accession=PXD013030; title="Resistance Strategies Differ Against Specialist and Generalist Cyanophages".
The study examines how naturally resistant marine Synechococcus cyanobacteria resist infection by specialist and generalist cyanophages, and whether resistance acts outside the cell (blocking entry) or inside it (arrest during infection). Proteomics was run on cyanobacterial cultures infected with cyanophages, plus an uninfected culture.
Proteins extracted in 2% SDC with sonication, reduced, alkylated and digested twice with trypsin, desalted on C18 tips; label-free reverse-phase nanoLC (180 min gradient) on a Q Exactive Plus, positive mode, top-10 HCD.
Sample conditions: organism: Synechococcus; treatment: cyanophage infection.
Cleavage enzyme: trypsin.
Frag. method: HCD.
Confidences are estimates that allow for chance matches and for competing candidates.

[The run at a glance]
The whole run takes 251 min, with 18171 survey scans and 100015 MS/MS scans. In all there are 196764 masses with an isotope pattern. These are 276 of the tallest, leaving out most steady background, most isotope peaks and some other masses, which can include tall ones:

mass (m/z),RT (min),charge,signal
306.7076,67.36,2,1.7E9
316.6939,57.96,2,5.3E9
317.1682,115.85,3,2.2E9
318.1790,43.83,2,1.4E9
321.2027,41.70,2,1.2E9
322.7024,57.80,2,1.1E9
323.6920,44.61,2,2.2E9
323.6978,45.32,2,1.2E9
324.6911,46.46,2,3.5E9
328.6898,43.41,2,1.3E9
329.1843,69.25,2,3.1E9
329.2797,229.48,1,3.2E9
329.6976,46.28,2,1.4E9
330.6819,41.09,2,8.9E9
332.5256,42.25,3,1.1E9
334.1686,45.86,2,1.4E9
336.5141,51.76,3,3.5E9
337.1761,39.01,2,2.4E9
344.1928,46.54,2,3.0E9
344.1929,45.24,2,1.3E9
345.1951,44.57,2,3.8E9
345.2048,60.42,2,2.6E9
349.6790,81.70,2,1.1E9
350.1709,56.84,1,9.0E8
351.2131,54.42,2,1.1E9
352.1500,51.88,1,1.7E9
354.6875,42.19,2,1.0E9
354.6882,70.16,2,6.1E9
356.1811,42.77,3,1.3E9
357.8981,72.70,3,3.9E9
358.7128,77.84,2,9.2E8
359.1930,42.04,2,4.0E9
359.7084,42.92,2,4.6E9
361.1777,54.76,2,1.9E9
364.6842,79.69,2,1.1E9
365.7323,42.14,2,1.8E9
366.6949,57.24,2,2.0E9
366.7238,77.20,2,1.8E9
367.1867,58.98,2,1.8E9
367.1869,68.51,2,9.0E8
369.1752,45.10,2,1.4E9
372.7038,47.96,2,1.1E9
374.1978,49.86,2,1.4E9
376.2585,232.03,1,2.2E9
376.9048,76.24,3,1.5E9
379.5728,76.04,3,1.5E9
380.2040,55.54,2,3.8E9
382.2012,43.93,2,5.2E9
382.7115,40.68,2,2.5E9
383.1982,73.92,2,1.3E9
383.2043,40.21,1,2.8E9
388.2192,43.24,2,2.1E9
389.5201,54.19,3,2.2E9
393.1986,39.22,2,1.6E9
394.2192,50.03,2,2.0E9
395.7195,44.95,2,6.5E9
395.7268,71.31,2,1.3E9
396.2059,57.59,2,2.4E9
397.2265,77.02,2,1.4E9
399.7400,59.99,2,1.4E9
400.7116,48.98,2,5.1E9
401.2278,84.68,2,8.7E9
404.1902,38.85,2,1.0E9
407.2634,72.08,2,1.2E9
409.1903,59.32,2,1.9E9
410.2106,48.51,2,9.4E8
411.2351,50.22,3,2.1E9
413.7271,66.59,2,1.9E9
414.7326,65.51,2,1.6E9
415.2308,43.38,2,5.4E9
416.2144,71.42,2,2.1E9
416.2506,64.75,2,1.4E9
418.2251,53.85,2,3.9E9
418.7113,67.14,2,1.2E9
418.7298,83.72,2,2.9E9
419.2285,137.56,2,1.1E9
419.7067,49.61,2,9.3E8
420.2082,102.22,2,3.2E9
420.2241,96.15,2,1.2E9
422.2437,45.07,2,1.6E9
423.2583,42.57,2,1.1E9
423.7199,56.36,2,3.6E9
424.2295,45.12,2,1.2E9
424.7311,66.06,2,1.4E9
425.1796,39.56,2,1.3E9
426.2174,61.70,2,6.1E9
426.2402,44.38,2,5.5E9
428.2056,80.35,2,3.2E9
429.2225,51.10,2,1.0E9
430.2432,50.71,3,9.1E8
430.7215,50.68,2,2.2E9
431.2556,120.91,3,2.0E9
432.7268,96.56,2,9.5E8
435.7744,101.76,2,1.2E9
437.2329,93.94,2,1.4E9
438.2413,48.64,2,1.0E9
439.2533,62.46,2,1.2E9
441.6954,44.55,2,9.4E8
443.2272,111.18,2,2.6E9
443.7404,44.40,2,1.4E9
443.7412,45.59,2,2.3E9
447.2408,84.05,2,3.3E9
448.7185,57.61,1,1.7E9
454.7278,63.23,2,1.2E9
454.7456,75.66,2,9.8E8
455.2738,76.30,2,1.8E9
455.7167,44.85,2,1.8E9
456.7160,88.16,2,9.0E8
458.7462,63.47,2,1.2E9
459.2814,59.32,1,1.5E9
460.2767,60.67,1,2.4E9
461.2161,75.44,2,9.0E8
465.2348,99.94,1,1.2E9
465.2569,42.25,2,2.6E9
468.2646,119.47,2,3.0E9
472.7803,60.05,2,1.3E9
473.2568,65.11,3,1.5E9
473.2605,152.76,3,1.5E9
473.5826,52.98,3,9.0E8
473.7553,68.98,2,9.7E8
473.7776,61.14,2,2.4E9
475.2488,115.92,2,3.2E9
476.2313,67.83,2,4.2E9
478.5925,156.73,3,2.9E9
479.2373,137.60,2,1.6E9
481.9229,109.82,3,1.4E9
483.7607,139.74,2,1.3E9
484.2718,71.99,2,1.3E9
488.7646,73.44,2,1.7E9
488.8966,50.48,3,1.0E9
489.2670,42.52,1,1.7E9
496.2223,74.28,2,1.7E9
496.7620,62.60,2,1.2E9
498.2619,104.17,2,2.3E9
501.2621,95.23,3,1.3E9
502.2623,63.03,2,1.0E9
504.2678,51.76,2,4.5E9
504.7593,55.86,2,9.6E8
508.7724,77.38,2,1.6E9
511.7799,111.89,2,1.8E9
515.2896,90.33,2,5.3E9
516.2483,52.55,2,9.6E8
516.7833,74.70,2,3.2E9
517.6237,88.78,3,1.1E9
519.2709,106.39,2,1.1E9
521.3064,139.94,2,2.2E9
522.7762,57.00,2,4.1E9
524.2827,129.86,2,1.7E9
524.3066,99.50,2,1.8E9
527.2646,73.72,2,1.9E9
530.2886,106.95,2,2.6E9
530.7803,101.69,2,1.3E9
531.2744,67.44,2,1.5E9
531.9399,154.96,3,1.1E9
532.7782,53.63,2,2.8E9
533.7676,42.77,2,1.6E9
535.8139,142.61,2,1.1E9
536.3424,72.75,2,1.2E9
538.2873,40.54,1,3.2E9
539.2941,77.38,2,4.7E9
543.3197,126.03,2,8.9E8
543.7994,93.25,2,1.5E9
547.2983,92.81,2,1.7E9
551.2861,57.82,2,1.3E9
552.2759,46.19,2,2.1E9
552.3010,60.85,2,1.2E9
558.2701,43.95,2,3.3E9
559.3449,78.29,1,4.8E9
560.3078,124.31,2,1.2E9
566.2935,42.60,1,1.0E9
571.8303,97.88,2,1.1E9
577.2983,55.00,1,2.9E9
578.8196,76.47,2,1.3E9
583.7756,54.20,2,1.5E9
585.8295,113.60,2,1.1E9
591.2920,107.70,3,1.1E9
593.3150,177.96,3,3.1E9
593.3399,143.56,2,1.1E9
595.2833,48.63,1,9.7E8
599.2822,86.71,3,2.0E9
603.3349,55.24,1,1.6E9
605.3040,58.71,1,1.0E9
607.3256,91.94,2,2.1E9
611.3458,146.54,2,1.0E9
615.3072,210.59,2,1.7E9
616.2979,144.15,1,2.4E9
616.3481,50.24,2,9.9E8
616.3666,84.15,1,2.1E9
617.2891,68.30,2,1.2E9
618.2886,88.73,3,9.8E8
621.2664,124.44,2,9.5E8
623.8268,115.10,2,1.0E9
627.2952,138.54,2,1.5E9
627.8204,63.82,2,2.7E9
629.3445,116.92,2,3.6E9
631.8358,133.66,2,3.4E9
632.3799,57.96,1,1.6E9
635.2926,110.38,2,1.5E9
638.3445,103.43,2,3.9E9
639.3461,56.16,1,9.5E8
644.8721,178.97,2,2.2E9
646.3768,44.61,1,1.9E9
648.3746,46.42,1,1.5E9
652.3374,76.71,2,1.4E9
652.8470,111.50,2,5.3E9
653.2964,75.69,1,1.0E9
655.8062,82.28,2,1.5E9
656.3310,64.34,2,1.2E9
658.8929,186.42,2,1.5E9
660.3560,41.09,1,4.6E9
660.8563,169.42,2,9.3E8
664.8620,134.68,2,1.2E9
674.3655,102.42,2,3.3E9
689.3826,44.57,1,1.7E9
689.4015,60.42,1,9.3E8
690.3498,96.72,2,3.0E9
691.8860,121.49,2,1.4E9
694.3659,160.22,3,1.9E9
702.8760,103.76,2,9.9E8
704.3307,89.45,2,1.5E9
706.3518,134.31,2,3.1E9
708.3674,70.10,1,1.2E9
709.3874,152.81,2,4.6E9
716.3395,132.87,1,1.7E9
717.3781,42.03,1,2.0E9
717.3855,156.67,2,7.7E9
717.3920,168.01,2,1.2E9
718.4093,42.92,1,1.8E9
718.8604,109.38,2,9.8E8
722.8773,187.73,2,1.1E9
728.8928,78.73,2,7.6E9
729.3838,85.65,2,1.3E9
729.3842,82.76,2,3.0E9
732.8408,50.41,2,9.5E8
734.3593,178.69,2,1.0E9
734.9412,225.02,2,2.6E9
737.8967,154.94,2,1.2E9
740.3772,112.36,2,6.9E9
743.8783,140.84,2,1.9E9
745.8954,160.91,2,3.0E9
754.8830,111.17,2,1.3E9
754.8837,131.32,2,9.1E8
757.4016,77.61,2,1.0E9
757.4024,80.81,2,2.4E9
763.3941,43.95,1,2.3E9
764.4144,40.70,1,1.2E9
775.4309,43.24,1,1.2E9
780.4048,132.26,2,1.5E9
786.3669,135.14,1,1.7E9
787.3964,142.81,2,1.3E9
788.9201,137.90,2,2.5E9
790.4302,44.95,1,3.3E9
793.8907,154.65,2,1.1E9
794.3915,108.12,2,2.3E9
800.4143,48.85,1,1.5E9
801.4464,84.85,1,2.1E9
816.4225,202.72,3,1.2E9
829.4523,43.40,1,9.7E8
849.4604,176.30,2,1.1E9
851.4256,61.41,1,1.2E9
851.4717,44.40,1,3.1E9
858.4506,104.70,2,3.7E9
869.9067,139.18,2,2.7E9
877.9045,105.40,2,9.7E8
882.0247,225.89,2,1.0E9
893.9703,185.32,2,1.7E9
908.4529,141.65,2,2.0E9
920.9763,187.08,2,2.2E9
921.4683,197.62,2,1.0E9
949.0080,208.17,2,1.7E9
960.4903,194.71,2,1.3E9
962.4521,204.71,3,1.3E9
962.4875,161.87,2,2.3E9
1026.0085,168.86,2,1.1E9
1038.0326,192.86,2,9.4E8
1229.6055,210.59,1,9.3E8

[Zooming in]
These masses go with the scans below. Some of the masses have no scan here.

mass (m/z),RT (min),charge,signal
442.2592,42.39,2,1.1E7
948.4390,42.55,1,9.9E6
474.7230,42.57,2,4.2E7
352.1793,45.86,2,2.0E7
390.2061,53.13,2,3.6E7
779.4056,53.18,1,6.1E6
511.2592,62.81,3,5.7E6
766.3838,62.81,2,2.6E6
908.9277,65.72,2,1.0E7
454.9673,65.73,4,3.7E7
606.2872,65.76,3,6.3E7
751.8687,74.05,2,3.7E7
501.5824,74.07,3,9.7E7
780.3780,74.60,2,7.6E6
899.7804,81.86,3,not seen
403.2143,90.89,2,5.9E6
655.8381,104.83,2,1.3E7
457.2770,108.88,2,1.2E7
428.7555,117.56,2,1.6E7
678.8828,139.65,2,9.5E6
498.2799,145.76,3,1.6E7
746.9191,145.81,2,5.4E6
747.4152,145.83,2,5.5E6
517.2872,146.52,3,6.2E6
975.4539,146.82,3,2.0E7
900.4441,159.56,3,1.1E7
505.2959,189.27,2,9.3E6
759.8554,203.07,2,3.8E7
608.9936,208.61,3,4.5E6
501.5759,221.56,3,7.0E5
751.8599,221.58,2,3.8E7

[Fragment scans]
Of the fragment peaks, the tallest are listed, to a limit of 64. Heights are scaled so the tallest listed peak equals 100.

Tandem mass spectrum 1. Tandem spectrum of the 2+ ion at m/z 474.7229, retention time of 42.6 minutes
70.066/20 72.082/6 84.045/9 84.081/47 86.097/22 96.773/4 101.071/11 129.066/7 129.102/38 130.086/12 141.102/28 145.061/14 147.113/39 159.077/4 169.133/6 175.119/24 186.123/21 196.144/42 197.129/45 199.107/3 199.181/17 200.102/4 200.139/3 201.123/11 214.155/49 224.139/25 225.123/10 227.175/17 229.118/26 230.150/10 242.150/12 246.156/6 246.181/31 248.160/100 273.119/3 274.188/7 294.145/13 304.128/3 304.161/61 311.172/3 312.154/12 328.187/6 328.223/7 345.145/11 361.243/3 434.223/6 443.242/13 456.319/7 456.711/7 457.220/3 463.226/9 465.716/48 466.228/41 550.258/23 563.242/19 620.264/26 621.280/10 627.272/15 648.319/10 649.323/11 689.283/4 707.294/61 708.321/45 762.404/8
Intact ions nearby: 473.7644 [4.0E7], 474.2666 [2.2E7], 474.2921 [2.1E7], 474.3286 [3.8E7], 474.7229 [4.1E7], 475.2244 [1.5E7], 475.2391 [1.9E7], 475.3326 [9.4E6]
Peak annotations:
m/z 84.045: Imm-E-H2O
m/z 86.097: Imm-L/I
m/z 101.071: a1
m/z 175.119: y1
m/z 214.155: a2
m/z 224.139: b2-H2O
m/z 225.123: b2-NH3
m/z 242.150: b2
m/z 273.119: y5-H2O++
m/z 304.161: y2
m/z 311.172: b3-H2O
m/z 312.154: b3-NH3
m/z 345.145: y7-H2O++
m/z 465.716: precursor-H2O++
m/z 563.242: y5
m/z 620.264: y6
m/z 627.272: b7-H2O
m/z 689.283: y7-H2O
m/z 707.294: y7
Sequence: QLSGSGDER (firm)

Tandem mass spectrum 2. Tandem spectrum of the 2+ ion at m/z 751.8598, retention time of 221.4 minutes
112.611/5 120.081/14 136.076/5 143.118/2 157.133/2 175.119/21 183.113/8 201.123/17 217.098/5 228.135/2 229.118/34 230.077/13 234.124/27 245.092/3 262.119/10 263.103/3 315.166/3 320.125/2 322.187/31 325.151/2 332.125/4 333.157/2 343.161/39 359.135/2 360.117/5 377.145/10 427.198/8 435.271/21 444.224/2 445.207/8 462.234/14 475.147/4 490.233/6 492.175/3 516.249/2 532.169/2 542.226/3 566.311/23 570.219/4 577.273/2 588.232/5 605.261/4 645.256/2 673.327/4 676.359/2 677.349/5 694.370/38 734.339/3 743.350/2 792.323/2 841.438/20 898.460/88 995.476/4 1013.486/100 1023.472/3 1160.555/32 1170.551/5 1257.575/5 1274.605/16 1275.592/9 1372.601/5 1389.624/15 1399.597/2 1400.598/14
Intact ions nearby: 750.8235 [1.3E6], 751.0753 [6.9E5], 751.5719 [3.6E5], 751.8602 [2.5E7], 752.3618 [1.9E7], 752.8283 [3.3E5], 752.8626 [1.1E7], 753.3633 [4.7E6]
Peak annotations:
m/z 120.081: Imm-F
m/z 175.119: y1
m/z 201.123: a2
m/z 229.118: b2
m/z 230.077: int(DN)
m/z 234.124: int(NF-CO)
m/z 262.119: int(NF)
m/z 263.103: int(FD)
m/z 315.166: a3
m/z 320.125: int(FDG)
m/z 322.187: y2
m/z 325.151: b3-H2O
m/z 333.157: int(GFQ)
m/z 343.161: b3
m/z 377.145: int(DNF)
m/z 435.271: y3
m/z 462.234: a4
m/z 490.233: b4
m/z 492.175: int(DNFD)
m/z 566.311: y4
m/z 588.232: b5-NH3
m/z 605.261: b5
m/z 645.256: b6-NH3
m/z 677.349: y5-NH3
m/z 694.370: y5
m/z 743.350: precursor-NH3++
m/z 792.323: b7-NH3
m/z 841.438: y6
m/z 898.460: y7
m/z 995.476: y8-H2O
m/z 1013.486: y8
m/z 1160.555: y9
m/z 1257.575: y10-NH3
m/z 1274.605: y10
m/z 1372.601: y11-NH3
m/z 1389.624: y11
Sequence: LDNFDGFQMLFR (firm)

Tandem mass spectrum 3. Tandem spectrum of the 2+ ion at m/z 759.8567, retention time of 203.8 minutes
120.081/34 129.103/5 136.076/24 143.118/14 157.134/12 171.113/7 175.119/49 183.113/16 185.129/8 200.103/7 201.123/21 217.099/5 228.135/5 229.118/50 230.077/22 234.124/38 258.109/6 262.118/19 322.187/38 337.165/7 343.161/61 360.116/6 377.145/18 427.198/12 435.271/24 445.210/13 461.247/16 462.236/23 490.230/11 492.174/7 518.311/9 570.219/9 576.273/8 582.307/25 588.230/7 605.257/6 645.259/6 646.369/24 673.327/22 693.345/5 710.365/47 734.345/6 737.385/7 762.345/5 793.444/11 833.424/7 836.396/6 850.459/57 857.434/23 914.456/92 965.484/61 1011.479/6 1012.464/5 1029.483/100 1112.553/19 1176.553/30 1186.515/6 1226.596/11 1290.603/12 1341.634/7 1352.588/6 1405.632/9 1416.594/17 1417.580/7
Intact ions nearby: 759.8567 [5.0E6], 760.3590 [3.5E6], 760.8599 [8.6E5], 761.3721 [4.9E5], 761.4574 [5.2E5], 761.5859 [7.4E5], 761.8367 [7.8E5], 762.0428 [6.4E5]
Relative to scan 2, the neutral mass is about 15.99 Da heavier. Recurring here: that scan's b2, b3, b4, b5, y1, y2 and y3. Shifted by that mass: scan 2's y4 to 582.307, y5 to 710.365, y6 to 857.434, y7 to 914.456, y8 to 1029.483.
Peak annotations:
m/z 120.081: Imm-F
m/z 175.119: y1
m/z 201.123: a2
m/z 229.118: b2
m/z 230.077: int(DN)
m/z 234.124: int(NF-CO)
m/z 262.118: int(NF)
m/z 322.187: y2
m/z 343.161: b3
m/z 377.145: int(DNF)
m/z 435.271: y3
m/z 462.236: a4
m/z 490.230: b4
m/z 492.174: int(DNFD)
m/z 518.311: y4-CH4SO
m/z 582.307: y4
m/z 588.230: b5-NH3
m/z 605.257: b5
m/z 646.369: y5-CH4SO
m/z 693.345: y5-NH3
m/z 710.365: y5
m/z 850.459: y7-CH4SO
m/z 857.434: y6
m/z 914.456: y7
m/z 965.484: y8-CH4SO
m/z 1011.479: y8-H2O
m/z 1012.464: y8-NH3
m/z 1029.483: y8
m/z 1112.553: y9-CH4SO
m/z 1176.553: y9
m/z 1226.596: y10-CH4SO
m/z 1290.603: y10
m/z 1405.632: y11
Sequence: LDNFDGFQM(+15.99)LFR (firm)

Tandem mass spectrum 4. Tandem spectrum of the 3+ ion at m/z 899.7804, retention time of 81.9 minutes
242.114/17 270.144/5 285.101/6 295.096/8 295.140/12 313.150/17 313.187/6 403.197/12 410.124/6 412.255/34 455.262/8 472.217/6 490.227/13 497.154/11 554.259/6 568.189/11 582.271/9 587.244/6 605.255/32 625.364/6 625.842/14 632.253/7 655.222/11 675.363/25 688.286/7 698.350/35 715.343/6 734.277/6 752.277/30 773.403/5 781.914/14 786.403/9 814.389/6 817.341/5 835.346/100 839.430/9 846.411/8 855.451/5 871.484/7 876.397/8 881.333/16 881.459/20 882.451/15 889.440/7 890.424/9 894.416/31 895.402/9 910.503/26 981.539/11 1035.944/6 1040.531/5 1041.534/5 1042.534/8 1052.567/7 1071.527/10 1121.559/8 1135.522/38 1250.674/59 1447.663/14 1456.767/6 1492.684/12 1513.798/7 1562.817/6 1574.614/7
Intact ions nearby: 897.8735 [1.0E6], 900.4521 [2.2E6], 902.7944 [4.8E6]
Peak annotations: no assignments
Sequence: none found

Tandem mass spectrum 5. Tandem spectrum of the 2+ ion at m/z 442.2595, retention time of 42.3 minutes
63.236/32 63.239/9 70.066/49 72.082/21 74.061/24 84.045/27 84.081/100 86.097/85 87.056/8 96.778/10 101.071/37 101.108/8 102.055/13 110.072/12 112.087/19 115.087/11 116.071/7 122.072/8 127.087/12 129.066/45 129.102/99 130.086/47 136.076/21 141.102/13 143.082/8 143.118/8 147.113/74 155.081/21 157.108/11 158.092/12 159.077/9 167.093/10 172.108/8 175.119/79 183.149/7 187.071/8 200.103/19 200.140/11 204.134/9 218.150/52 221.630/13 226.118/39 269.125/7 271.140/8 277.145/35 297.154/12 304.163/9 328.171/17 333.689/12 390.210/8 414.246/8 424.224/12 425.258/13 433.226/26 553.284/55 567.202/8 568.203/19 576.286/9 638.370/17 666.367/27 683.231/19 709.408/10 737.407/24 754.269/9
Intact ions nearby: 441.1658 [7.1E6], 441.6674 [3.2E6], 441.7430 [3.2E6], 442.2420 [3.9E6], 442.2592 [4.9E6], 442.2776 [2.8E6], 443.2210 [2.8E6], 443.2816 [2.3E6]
Peak annotations: no assignments
Sequence: no reliable match

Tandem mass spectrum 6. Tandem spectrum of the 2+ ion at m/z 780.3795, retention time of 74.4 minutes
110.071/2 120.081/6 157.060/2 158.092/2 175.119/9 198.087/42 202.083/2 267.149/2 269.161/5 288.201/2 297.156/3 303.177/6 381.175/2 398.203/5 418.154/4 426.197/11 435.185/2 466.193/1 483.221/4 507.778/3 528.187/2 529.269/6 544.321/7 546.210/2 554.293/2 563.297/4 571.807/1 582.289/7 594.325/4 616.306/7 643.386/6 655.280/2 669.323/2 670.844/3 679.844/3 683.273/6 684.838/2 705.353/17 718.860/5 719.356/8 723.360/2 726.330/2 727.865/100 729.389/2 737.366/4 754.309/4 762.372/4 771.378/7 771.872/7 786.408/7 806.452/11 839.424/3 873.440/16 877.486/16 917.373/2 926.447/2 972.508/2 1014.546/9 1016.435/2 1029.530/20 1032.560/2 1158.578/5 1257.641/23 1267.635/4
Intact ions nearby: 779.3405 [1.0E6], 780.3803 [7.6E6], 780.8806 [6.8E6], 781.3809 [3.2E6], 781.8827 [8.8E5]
Peak annotations:
m/z 110.071: Imm-H
m/z 158.092: y1-NH3
m/z 175.119: y1
m/z 202.083: b2
m/z 288.201: y2
m/z 418.154: b4
m/z 507.778: y8++
m/z 544.321: y4
m/z 546.210: b5
m/z 563.297: y9-NH3++
m/z 571.807: y9++
m/z 643.386: y5
m/z 655.280: a6
m/z 670.844: y11-H2O++
m/z 679.844: y11++
m/z 683.273: b6
m/z 723.360: y12++
m/z 754.309: b7
m/z 771.378: precursor-H2O++
m/z 771.872: precursor-NH3++
m/z 806.452: y6
m/z 877.486: y7
m/z 917.373: b8
m/z 1014.546: y8
m/z 1016.435: b9
m/z 1257.641: y10
Sequence: (+57.02)-GSTDQHAYVQQLR (good)

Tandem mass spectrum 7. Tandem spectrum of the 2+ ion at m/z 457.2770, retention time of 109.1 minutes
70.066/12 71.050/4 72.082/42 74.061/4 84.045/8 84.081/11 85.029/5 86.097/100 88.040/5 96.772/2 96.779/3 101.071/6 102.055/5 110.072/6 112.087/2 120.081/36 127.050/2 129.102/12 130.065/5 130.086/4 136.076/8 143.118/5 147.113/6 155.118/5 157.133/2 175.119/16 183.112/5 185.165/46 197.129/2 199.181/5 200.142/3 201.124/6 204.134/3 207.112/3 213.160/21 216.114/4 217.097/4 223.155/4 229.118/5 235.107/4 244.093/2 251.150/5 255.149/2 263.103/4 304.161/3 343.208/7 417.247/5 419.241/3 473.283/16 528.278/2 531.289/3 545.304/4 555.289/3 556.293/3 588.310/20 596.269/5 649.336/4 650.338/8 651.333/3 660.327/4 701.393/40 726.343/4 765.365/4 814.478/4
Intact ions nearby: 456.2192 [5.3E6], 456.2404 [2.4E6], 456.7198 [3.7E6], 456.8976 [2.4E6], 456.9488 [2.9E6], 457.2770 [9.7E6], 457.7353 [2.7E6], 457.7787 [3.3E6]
Peak annotations:
m/z 72.082: Imm-V
m/z 84.045: Imm-Q-NH3
m/z 86.097: Imm-L/I
m/z 88.040: Imm-D
m/z 101.071: Imm-Q
m/z 112.087: Imm-R-NH3
m/z 175.119: y1
m/z 185.165: a2
m/z 201.124: int(LD-CO)
m/z 213.160: b2
m/z 229.118: int(LD)
m/z 473.283: y4
m/z 588.310: y5
m/z 701.393: y6
m/z 814.478: y7
Sequence: VLLDGQLR (good)

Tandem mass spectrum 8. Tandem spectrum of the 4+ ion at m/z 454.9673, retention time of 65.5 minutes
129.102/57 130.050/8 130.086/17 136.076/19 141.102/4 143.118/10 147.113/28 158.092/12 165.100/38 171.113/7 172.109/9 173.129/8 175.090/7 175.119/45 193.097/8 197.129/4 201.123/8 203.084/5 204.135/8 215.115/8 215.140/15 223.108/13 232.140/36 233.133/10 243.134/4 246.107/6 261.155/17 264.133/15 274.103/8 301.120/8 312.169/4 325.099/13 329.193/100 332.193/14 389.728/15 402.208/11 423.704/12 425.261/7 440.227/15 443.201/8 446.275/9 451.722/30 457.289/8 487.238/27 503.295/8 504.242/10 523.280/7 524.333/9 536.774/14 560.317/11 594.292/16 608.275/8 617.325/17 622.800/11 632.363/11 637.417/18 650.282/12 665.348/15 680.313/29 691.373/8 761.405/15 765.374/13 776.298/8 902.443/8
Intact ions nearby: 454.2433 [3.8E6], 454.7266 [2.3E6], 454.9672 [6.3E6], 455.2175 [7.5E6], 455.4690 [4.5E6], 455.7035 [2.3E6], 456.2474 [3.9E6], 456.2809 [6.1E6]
Peak annotations:
m/z 136.076: Imm-Y
m/z 143.118: int(AV-CO)
m/z 158.092: y1-NH3
m/z 165.100: y3++
m/z 171.113: int(AV)
m/z 175.119: y1
m/z 215.115: y2-NH3
m/z 232.140: y2
m/z 312.169: y3-NH3
m/z 329.193: y3
m/z 440.227: y4-H2O
m/z 451.722: b8++
m/z 487.238: b9++
m/z 536.774: b10++
m/z 594.292: b11++
m/z 622.800: b12++
m/z 680.313: b13++
m/z 765.374: b7
m/z 902.443: b8
Sequence: KGVSYTEHAVDGDEPGR (firm)

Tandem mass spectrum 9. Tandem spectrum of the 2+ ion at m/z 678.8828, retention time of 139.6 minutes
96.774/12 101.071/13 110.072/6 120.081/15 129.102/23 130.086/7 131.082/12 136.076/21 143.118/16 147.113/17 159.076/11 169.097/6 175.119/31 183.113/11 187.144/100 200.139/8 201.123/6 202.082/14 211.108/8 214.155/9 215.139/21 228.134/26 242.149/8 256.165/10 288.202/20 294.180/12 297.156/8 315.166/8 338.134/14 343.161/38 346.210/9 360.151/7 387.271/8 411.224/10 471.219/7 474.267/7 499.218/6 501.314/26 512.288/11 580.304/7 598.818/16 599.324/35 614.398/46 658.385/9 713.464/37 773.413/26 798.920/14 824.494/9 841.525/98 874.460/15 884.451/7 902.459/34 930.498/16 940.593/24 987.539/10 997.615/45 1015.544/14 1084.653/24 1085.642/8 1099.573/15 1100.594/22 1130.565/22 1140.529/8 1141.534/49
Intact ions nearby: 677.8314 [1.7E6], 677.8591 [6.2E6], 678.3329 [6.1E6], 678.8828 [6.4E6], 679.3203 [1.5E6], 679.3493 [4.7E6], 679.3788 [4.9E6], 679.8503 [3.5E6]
Peak annotations:
m/z 101.071: Imm-Q
m/z 131.082: a2
m/z 159.076: b2
m/z 175.119: y1
m/z 288.202: y2
m/z 360.151: b4
m/z 387.271: y3
m/z 499.218: b6-NH3
m/z 501.314: y4
m/z 614.398: y5
m/z 713.464: y6
m/z 824.494: y7-NH3
m/z 841.525: y7
m/z 940.593: y8
m/z 997.615: y9
m/z 1084.653: y10
Sequence: ASNSGVQVLNVIR (firm)
Likely co-fragmented peptide: LNDLEDALQQAK/2 at m/z 679.35, with y1 147.113, b2 228.134, b3 343.161, y3 346.210, y4 474.267, y6 658.385, y7 773.413, y8 902.459, y9 1015.544, y10 1130.565

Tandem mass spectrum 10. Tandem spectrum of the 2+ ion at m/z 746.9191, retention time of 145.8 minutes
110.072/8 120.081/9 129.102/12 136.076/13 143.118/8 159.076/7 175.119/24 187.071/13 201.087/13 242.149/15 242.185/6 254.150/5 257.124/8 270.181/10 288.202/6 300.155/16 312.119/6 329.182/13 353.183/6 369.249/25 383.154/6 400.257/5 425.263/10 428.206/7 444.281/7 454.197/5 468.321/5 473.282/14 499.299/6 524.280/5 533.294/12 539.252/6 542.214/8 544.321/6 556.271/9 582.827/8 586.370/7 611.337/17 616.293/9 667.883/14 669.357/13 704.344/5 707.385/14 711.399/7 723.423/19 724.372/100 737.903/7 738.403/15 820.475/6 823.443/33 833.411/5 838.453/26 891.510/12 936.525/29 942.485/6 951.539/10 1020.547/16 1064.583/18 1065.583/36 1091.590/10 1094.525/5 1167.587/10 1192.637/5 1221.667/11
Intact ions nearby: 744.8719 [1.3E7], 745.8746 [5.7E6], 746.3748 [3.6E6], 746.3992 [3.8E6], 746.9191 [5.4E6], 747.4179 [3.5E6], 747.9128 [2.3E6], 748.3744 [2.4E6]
Peak annotations:
m/z 110.072: Imm-H
m/z 159.076: b2
m/z 175.119: y1
m/z 254.150: b3-H2O
m/z 270.181: int(LGV)
m/z 288.202: y2
m/z 329.182: b4
m/z 473.282: y4
m/z 524.280: b6-H2O
m/z 533.294: y9++
m/z 582.827: y10++
m/z 586.370: y5
m/z 611.337: y11++
m/z 667.883: y12++
m/z 711.399: y13++
m/z 723.423: y6
m/z 737.903: precursor-H2O++
m/z 738.403: precursor-NH3++
m/z 838.453: y7
m/z 951.539: y8
m/z 1020.547: b10
m/z 1065.583: y9
m/z 1091.590: b11
m/z 1221.667: y11
Sequence: ASLGVNIDHIANIR (firm)

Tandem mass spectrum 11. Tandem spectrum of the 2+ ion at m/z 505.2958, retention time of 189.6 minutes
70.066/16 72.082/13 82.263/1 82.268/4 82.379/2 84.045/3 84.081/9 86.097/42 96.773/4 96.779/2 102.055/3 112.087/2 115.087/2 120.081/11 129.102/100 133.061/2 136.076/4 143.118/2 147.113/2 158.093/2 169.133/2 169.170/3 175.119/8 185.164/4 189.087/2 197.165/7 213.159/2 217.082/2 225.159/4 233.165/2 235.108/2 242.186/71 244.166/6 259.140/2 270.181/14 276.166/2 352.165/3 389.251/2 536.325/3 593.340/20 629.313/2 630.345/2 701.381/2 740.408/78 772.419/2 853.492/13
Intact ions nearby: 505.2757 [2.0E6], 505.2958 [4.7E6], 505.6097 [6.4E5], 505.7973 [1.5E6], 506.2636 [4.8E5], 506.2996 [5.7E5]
Peak annotations:
m/z 72.082: Imm-V
m/z 86.097: Imm-L/I
m/z 112.087: Imm-R-NH3
m/z 120.081: Imm-F
m/z 129.102: a1
m/z 158.093: y1-NH3
m/z 175.119: y1
m/z 242.186: a2
m/z 259.140: y2-NH3
m/z 270.181: b2
m/z 276.166: y2
m/z 352.165: int(FGF)
m/z 389.251: y3
m/z 593.340: y5
m/z 740.408: y6
m/z 853.492: y7
Sequence: (+57.02)-VLFGFLTR (good)

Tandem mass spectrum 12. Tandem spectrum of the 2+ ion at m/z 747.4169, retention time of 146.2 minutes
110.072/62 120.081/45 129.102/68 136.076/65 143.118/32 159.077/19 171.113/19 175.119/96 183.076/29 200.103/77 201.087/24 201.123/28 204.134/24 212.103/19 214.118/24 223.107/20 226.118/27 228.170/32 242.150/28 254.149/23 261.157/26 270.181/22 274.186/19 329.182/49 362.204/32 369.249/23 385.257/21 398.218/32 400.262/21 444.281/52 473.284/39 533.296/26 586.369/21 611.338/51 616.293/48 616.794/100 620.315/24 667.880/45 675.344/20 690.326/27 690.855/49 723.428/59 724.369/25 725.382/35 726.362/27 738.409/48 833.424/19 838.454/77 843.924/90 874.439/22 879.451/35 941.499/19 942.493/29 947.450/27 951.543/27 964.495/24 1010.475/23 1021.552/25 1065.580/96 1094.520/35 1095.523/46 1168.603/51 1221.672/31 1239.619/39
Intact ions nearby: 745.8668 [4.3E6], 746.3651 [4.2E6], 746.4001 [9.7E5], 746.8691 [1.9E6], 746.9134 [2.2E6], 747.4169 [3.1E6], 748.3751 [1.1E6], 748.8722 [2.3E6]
Peak annotations:
m/z 110.072: Imm-H
m/z 159.077: b2
m/z 175.119: y1
m/z 254.149: b3-H2O
m/z 270.181: int(LGV)
m/z 329.182: b4
m/z 473.284: y4
m/z 533.296: y9++
m/z 586.369: y5
m/z 611.338: y11++
m/z 667.880: y12++
m/z 723.428: y6
m/z 738.409: precursor-NH3++
m/z 838.454: y7
m/z 951.543: y8
m/z 1065.580: y9
m/z 1221.672: y11
Sequence: ASLGVNIDHIANIR with an M+1 precursor (firm)

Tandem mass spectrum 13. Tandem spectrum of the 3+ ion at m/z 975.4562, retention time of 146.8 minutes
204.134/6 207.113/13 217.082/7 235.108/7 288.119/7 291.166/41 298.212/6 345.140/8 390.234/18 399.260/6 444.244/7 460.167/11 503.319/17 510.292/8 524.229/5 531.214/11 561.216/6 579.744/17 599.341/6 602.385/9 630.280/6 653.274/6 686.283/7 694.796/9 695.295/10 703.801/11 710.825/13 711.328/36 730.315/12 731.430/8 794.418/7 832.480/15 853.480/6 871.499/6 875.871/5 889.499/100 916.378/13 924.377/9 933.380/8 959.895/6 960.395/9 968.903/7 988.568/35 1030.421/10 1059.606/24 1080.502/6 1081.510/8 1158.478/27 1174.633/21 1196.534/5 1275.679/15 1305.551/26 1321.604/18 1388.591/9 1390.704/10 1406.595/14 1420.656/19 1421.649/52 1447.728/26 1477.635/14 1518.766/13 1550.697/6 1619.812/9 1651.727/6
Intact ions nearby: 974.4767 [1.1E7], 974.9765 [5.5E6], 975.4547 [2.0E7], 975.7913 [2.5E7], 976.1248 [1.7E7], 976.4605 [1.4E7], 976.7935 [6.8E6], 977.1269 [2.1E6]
Peak annotations:
m/z 204.134: y2
m/z 207.113: a2
m/z 217.082: int(DT)
m/z 235.108: b2
m/z 288.119: int(TDA)
m/z 291.166: y3
m/z 345.140: int(TAGD)
m/z 390.234: y4
m/z 399.260: int(VLVS)
m/z 503.319: y5
m/z 579.744: b10++
m/z 602.385: y6
m/z 653.274: b11++
m/z 694.796: b12-H2O++
m/z 695.295: b12-NH3++
m/z 703.801: b12++
m/z 730.315: b6
m/z 731.430: y7
m/z 832.480: y8
m/z 875.871: b16++
m/z 889.499: y9
m/z 916.378: b8
m/z 924.377: b17-H2O++
m/z 933.380: b17++
m/z 959.895: b18-H2O++
m/z 960.395: b18-NH3++
m/z 968.903: b18++
m/z 988.568: y10
m/z 1030.421: b9
m/z 1059.606: y11
m/z 1158.478: b10
m/z 1174.633: y12
m/z 1275.679: y13
m/z 1305.551: b11
m/z 1388.591: b12-H2O
m/z 1390.704: y14
m/z 1406.595: b12
m/z 1447.728: y15
m/z 1477.635: b13
m/z 1518.766: y16
m/z 1619.812: y17
Sequence: SFEQTHGENQFTAGDTDAVGTEVLVSGK (firm)

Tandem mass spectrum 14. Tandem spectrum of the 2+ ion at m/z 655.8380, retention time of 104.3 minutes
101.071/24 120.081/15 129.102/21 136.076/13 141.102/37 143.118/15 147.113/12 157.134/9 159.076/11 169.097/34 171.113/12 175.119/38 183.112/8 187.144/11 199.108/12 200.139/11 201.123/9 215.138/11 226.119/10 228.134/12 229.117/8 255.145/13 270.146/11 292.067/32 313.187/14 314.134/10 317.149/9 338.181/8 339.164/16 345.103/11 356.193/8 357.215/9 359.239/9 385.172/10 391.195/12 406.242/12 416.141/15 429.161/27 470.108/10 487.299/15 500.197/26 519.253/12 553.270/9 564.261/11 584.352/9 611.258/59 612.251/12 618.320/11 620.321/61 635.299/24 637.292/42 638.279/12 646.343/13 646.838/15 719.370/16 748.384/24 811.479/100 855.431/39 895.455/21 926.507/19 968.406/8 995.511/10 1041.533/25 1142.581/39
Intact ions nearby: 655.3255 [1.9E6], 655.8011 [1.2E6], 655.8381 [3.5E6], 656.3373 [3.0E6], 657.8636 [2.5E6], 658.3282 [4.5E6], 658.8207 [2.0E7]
Peak annotations:
m/z 101.071: Imm-Q
m/z 141.102: a2
m/z 169.097: b2
m/z 175.119: y1
m/z 270.146: b3
m/z 313.187: int(IQA)
m/z 314.134: int(PTD)
m/z 356.193: int(NIQ)
m/z 359.239: y3
m/z 385.172: b4
m/z 406.242: y7++
m/z 429.161: int(PTDD)
m/z 487.299: y4
m/z 500.197: b5
m/z 620.321: y11++
m/z 646.838: precursor-H2O++
m/z 811.479: y7
m/z 926.507: y8
m/z 1041.533: y9
m/z 1142.581: y10
Sequence: APTDDPNIQALR (firm)
Likely co-fragmented peptide: DDNAFLAASDSGK/2 at m/z 655.80, with y1 147.113, b3 345.103, b4 416.141, y6 564.261, y7 635.299, y8 748.384, y9 895.455

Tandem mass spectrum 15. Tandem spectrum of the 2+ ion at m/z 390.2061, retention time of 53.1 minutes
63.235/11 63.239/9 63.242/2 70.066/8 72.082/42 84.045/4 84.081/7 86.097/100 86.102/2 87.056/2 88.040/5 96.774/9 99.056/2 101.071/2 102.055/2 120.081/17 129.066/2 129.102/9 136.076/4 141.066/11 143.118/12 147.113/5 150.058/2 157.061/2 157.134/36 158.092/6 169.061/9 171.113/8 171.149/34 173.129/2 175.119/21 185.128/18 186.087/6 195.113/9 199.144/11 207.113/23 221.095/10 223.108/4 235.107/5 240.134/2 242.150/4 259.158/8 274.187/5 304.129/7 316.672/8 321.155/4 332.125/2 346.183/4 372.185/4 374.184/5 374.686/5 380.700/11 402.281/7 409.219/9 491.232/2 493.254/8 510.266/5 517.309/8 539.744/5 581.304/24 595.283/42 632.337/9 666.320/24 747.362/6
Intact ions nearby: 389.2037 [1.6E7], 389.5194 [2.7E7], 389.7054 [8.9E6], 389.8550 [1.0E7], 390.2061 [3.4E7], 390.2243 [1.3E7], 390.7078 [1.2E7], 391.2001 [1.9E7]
Peak annotations:
m/z 84.045: Imm-E-H2O
m/z 86.097: Imm-L/I
m/z 102.055: Imm-E
m/z 136.076: Imm-Y
m/z 157.134: a2
m/z 158.092: y1-NH3
m/z 175.119: y1
m/z 185.128: b2
m/z 242.150: b3
m/z 321.155: y2-NH3
m/z 409.219: y3
m/z 595.283: y5
m/z 666.320: y6
Sequence: LAGEAYR (good)
Likely co-fragmented peptide: ANSFDDDKVR/3 at m/z 389.52, with b2 186.087, y2 274.187, y3 402.281, y4 517.309, y5 632.337, y6 747.362

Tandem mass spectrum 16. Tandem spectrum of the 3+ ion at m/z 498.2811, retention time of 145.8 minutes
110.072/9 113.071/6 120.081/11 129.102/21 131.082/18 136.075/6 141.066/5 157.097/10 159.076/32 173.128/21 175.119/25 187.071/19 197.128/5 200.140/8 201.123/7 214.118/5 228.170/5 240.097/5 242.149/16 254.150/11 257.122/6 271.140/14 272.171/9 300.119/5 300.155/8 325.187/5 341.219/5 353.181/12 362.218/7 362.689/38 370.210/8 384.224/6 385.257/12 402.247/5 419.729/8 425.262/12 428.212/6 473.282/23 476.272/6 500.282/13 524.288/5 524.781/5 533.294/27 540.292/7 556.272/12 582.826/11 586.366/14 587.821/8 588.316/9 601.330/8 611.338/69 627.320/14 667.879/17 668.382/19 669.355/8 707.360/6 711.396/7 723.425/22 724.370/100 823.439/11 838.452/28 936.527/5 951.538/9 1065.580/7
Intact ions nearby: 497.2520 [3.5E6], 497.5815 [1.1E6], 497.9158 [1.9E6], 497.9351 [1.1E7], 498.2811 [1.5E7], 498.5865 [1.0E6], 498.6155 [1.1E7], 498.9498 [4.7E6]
Same neutral mass as scan 10, in a different charge state and at about the same time. Recurring here: that scan's y7, y8, y9, y9++, y10++, y11++, y12++ and y13++.
Peak annotations:
m/z 110.072: Imm-H
m/z 129.102: int(GV-CO)
m/z 131.082: a2
m/z 141.066: b2-H2O
m/z 157.097: int(GV)
m/z 159.076: b2
m/z 173.128: int(SL-CO)
m/z 175.119: y1
m/z 201.123: int(SL)
m/z 214.118: int(VN)
m/z 254.150: b3-H2O
m/z 271.140: int(GVN)
m/z 362.218: y6++
m/z 384.224: int(LGVN)
m/z 402.247: y3
m/z 419.729: y7++
m/z 473.282: y4
m/z 476.272: y8++
m/z 524.288: b6-H2O
m/z 524.781: y9-NH3++
m/z 533.294: y9++
m/z 582.826: y10++
m/z 586.366: y5
m/z 611.338: y11++
m/z 667.879: y12++
m/z 668.382: y12++ iso1
m/z 711.396: y13++
m/z 723.425: y6
m/z 838.452: y7
m/z 951.538: y8
m/z 1065.580: y9
Sequence: ASLGVNIDHIANIR (firm)
Likely co-fragmented peptide: DALQQLVPSDLHR/3 at m/z 497.94, with b2 187.071, b3 300.155, y3 425.262, b4 428.212, y4 540.292, b5 556.272, y5 627.320, b6 669.355, y6 724.370, y7 823.439, y8 936.527

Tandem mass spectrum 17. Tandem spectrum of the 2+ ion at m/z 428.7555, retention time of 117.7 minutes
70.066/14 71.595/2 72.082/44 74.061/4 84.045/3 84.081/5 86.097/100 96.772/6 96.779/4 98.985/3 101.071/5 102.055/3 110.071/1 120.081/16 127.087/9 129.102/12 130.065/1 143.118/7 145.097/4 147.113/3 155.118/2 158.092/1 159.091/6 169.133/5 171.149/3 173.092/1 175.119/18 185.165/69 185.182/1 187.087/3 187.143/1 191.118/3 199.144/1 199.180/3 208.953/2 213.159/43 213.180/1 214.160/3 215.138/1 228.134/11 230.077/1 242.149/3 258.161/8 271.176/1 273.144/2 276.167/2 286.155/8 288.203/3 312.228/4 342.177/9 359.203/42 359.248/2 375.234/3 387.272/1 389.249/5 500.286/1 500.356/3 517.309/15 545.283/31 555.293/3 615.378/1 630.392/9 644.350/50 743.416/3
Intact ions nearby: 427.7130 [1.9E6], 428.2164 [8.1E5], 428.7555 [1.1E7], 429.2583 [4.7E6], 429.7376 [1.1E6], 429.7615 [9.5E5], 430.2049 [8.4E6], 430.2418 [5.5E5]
Peak annotations:
m/z 70.066: Imm-P
m/z 72.082: Imm-V
m/z 86.097: Imm-L/I
m/z 158.092: y1-NH3
m/z 159.091: Imm-W
m/z 171.149: int(VV-CO)
m/z 175.119: y1
m/z 185.165: a2
m/z 199.144: int(VV)
m/z 213.159: b2
m/z 214.160: b2 iso1
m/z 258.161: int(VW-CO)
m/z 273.144: y4++
m/z 286.155: int(VW)
m/z 312.228: b3
m/z 342.177: y3-NH3
m/z 359.203: y3
m/z 545.283: y4
m/z 644.350: y5
m/z 743.416: y6
Sequence: LVVWPSR (good)

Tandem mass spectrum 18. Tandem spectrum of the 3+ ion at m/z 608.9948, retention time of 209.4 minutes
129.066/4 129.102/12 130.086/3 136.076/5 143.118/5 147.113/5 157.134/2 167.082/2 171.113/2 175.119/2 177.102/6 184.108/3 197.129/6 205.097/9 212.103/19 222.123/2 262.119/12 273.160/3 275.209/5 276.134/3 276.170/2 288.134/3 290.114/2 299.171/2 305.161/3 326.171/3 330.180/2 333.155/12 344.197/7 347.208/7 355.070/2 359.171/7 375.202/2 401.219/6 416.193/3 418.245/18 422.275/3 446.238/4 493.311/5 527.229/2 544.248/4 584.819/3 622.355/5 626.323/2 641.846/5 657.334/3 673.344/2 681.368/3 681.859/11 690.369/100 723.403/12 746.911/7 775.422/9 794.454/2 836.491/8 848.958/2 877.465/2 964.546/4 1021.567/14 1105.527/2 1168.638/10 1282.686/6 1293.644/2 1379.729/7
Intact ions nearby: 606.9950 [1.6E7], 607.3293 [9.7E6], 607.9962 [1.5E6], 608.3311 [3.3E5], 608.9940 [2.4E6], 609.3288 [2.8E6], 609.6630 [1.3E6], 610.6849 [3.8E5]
Peak annotations:
m/z 129.066: b2
m/z 129.102: y1-H2O
m/z 130.086: y1-NH3
m/z 143.118: int(GL-CO)
m/z 147.113: y1
m/z 171.113: int(GL)
m/z 177.102: int(GF-CO)
m/z 184.108: int(PN-CO)
m/z 205.097: int(GF)
m/z 212.103: int(PN)
m/z 262.119: int(NF)
m/z 275.209: y2
m/z 276.134: b3
m/z 276.170: int(FK)
m/z 299.171: int(GQL)
m/z 305.161: a4
m/z 333.155: b4
m/z 347.208: int(AFK)
m/z 359.171: int(PNF)
m/z 375.202: int(GFGL)
m/z 416.193: int(PNFG)
m/z 418.245: a5
m/z 422.275: y3
m/z 446.238: b5
m/z 493.311: y4
m/z 544.248: int(PNFGQ)
m/z 584.819: y10++
m/z 622.355: y5
m/z 641.846: y11++
m/z 657.334: b7
m/z 681.368: y12-H2O++
m/z 681.859: y12-NH3++
m/z 690.369: y12++
m/z 723.403: y6
m/z 746.911: y13++
m/z 775.422: y14++
m/z 836.491: y7
m/z 848.958: y15++
m/z 877.465: y16++
m/z 964.546: y8
m/z 1021.567: y9
m/z 1168.638: y10
m/z 1282.686: y11
m/z 1379.729: y12
Sequence: AGFGLPNFGQLTEAFKK (firm)

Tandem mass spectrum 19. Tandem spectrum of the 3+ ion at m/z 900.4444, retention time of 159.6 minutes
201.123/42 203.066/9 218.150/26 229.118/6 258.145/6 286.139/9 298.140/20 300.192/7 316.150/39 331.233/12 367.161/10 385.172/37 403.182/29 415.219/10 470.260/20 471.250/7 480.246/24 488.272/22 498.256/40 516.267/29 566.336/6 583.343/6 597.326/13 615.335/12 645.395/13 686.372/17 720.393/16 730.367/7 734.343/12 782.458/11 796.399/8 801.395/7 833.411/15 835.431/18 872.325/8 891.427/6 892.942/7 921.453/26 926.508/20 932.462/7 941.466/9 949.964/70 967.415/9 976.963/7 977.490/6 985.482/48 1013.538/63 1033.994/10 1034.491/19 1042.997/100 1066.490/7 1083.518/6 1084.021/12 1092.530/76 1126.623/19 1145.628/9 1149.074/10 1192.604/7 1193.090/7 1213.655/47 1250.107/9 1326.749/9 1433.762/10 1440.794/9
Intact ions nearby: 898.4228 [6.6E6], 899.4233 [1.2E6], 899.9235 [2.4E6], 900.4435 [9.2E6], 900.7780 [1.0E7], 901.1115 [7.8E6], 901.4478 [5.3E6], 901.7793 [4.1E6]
Peak annotations:
m/z 201.123: b2
m/z 203.066: int(DS)
m/z 218.150: y2
m/z 229.118: int(LD)
m/z 258.145: int(ISG)
m/z 286.139: int(VDA)
m/z 298.140: b3-H2O
m/z 300.192: int(SLV)
m/z 316.150: b3
m/z 331.233: y3
m/z 385.172: b4-H2O
m/z 403.182: b4
m/z 415.219: int(DSLV)
m/z 488.272: a5
m/z 498.256: b5-H2O
m/z 516.267: b5
m/z 597.326: b6-H2O
m/z 615.335: b6
m/z 645.395: y6
m/z 730.367: b7
m/z 782.458: y7
m/z 801.395: b8
m/z 835.431: y16++
m/z 892.942: y17++
m/z 921.453: y18++
m/z 926.508: y9
m/z 949.964: y19++
m/z 976.963: y20-NH3++
m/z 985.482: y20++
m/z 1013.538: y10
m/z 1033.994: y21-H2O++
m/z 1034.491: y21-NH3++
m/z 1042.997: y21++
m/z 1083.518: y22-H2O++
m/z 1084.021: y22-NH3++
m/z 1092.530: y22++
m/z 1126.623: y11
m/z 1149.074: y23++
m/z 1213.655: y12
m/z 1250.107: y25++
m/z 1326.749: y13
Sequence: SLDSLVDAGGDNDNLSISGSHSNLIAK (firm)

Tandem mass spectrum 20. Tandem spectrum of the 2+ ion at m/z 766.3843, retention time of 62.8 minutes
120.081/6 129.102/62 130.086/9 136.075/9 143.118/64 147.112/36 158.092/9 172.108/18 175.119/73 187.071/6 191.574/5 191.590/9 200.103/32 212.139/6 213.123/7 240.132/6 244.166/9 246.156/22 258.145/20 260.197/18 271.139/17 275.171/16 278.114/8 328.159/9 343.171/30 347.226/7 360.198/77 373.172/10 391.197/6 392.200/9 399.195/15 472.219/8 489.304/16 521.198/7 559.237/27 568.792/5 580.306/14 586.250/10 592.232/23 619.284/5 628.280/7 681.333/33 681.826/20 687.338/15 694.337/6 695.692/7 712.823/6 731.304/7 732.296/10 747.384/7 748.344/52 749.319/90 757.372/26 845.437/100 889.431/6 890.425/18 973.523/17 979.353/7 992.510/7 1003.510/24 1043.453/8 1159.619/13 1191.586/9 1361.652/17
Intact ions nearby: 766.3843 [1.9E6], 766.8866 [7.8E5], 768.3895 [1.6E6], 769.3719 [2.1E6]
Peak annotations:
m/z 129.102: y1-H2O
m/z 130.086: y1-NH3
m/z 143.118: a1
m/z 147.112: y1
m/z 240.132: b2-H2O
m/z 258.145: b2
m/z 260.197: y2
m/z 347.226: y3
m/z 373.172: b3
m/z 489.304: y5
m/z 559.237: b5
m/z 580.306: y12++
m/z 628.280: b13-NH3++
m/z 681.333: y14++
m/z 687.338: b6
m/z 757.372: precursor-H2O++
m/z 845.437: y9
m/z 973.523: y10
m/z 1043.453: b10
m/z 1361.652: y14
Sequence: (+57.02)-LSDGEKPGSDAASLK (good)

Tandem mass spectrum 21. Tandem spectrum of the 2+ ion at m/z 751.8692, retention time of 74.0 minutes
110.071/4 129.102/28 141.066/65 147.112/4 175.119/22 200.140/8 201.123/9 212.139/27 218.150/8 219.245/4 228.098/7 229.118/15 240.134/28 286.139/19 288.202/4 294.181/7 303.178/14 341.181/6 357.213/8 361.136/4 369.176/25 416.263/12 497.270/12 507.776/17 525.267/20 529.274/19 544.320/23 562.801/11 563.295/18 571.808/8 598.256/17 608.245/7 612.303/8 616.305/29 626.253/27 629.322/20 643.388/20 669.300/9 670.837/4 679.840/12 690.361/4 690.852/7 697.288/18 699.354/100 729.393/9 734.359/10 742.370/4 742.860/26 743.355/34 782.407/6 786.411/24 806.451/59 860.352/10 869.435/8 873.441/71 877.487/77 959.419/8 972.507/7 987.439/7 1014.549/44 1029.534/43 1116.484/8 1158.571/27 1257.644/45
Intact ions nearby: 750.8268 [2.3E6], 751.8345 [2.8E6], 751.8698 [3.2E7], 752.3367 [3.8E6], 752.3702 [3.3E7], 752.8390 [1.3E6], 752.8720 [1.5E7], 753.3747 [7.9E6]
Compared with scan 6, this peptide measures about 57.02 Da lighter. Shared peaks include that scan's y5, y6, y7, y8, y8++, y9++, y10 and y11++. Moved by the same mass: that scan's b4 to 361.136, b6 to 626.253, b7 to 697.288, b8 to 860.352, b9 to 959.419.
Peak annotations:
m/z 110.071: Imm-H
m/z 175.119: y1
m/z 228.098: b3-H2O
m/z 288.202: y2
m/z 361.136: b4
m/z 416.263: y3
m/z 507.776: y8++
m/z 544.320: y4
m/z 563.295: y9-NH3++
m/z 571.808: y9++
m/z 598.256: a6
m/z 608.245: b6-H2O
m/z 626.253: b6
m/z 629.322: y10++
m/z 643.388: y5
m/z 670.837: y11-H2O++
m/z 679.840: y11++
m/z 697.288: b7
m/z 742.860: precursor-H2O++
m/z 743.355: precursor-NH3++
m/z 806.451: y6
m/z 860.352: b8
m/z 877.487: y7
m/z 959.419: b9
m/z 1014.549: y8
m/z 1257.644: y10
Sequence: GSTDQHAYVQQLR (firm)

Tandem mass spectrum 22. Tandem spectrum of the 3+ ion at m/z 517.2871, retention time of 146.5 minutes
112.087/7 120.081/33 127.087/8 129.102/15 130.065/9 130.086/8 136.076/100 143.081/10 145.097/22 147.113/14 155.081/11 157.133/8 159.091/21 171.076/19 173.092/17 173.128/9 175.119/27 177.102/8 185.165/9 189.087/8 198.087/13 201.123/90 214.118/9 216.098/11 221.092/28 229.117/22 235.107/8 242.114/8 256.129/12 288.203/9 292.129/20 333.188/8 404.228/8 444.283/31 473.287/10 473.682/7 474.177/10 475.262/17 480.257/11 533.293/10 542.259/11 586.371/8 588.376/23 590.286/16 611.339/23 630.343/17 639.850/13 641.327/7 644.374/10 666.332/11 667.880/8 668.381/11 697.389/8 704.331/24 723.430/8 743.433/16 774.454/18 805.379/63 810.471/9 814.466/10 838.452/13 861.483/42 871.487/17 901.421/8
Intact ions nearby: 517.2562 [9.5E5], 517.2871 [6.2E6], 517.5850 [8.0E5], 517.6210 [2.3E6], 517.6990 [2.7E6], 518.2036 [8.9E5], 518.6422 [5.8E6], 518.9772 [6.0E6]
Peak annotations:
m/z 112.087: Imm-R-NH3
m/z 175.119: y1
m/z 198.087: b2-H2O
m/z 216.098: b2
m/z 288.203: y2
m/z 473.287: y4
m/z 533.293: y9++
m/z 586.371: y5
m/z 611.339: y11++
m/z 667.880: y12++
m/z 668.381: y12++ iso1
m/z 723.430: y6
m/z 838.452: y7
Sequence: (+57.02)-ASLGVNIDHIANIR (speculative)

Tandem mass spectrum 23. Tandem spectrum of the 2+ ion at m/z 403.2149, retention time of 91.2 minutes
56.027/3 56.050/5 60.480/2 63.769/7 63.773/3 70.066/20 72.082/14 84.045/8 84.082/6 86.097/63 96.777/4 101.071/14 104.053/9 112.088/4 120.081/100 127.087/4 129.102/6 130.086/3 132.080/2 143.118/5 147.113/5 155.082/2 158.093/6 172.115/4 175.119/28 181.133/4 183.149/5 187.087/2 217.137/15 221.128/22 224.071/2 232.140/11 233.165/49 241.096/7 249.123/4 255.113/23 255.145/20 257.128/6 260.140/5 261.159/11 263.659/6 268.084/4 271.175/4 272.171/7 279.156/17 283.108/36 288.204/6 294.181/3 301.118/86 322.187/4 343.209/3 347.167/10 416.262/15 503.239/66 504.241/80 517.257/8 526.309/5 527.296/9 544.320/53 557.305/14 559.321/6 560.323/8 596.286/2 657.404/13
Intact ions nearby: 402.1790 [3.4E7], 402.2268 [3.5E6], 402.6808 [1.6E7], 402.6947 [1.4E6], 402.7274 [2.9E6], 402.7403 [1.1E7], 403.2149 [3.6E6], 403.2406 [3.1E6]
Peak annotations:
m/z 70.066: Imm-P
m/z 86.097: Imm-L/I
m/z 112.088: Imm-R-NH3
m/z 120.081: Imm-F
m/z 158.093: y1-NH3
m/z 175.119: y1
m/z 221.128: a2
m/z 232.140: y2
m/z 249.123: b2
m/z 279.156: y5++
m/z 347.167: y3
m/z 557.305: y5
Sequence: TFPIN(+0.98)GR (tentative)

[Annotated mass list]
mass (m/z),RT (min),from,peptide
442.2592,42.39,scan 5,not assigned
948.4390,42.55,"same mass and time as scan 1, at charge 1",QLSGSGDER
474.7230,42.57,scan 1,QLSGSGDER
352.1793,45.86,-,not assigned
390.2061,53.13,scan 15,LAGEAYR
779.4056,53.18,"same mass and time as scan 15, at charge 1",LAGEAYR
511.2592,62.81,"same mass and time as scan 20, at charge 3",(+57.02)-LSDGEKPGSDAASLK
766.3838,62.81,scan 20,(+57.02)-LSDGEKPGSDAASLK
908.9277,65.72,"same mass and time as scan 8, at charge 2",KGVSYTEHAVDGDEPGR
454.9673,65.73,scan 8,KGVSYTEHAVDGDEPGR
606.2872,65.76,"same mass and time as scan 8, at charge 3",KGVSYTEHAVDGDEPGR
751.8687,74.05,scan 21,GSTDQHAYVQQLR
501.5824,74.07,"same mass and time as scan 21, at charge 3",GSTDQHAYVQQLR
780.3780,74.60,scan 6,(+57.02)-GSTDQHAYVQQLR
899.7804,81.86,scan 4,not assigned
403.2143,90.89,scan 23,TFPIN(+0.98)GR (only a guess)
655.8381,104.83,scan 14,APTDDPNIQALR
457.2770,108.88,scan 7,VLLDGQLR
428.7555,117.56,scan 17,LVVWPSR
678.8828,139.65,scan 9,ASNSGVQVLNVIR
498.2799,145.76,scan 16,ASLGVNIDHIANIR
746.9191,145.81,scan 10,ASLGVNIDHIANIR
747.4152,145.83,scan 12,ASLGVNIDHIANIR with an M+1 precursor
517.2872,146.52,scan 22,(+57.02)-ASLGVNIDHIANIR (only a guess)
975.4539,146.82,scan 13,SFEQTHGENQFTAGDTDAVGTEVLVSGK
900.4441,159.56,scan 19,SLDSLVDAGGDNDNLSISGSHSNLIAK
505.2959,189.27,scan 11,(+57.02)-VLFGFLTR
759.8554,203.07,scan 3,LDNFDGFQM(+15.99)LFR
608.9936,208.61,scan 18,AGFGLPNFGQLTEAFKK
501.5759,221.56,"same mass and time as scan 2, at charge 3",LDNFDGFQMLFR
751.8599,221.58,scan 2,LDNFDGFQMLFR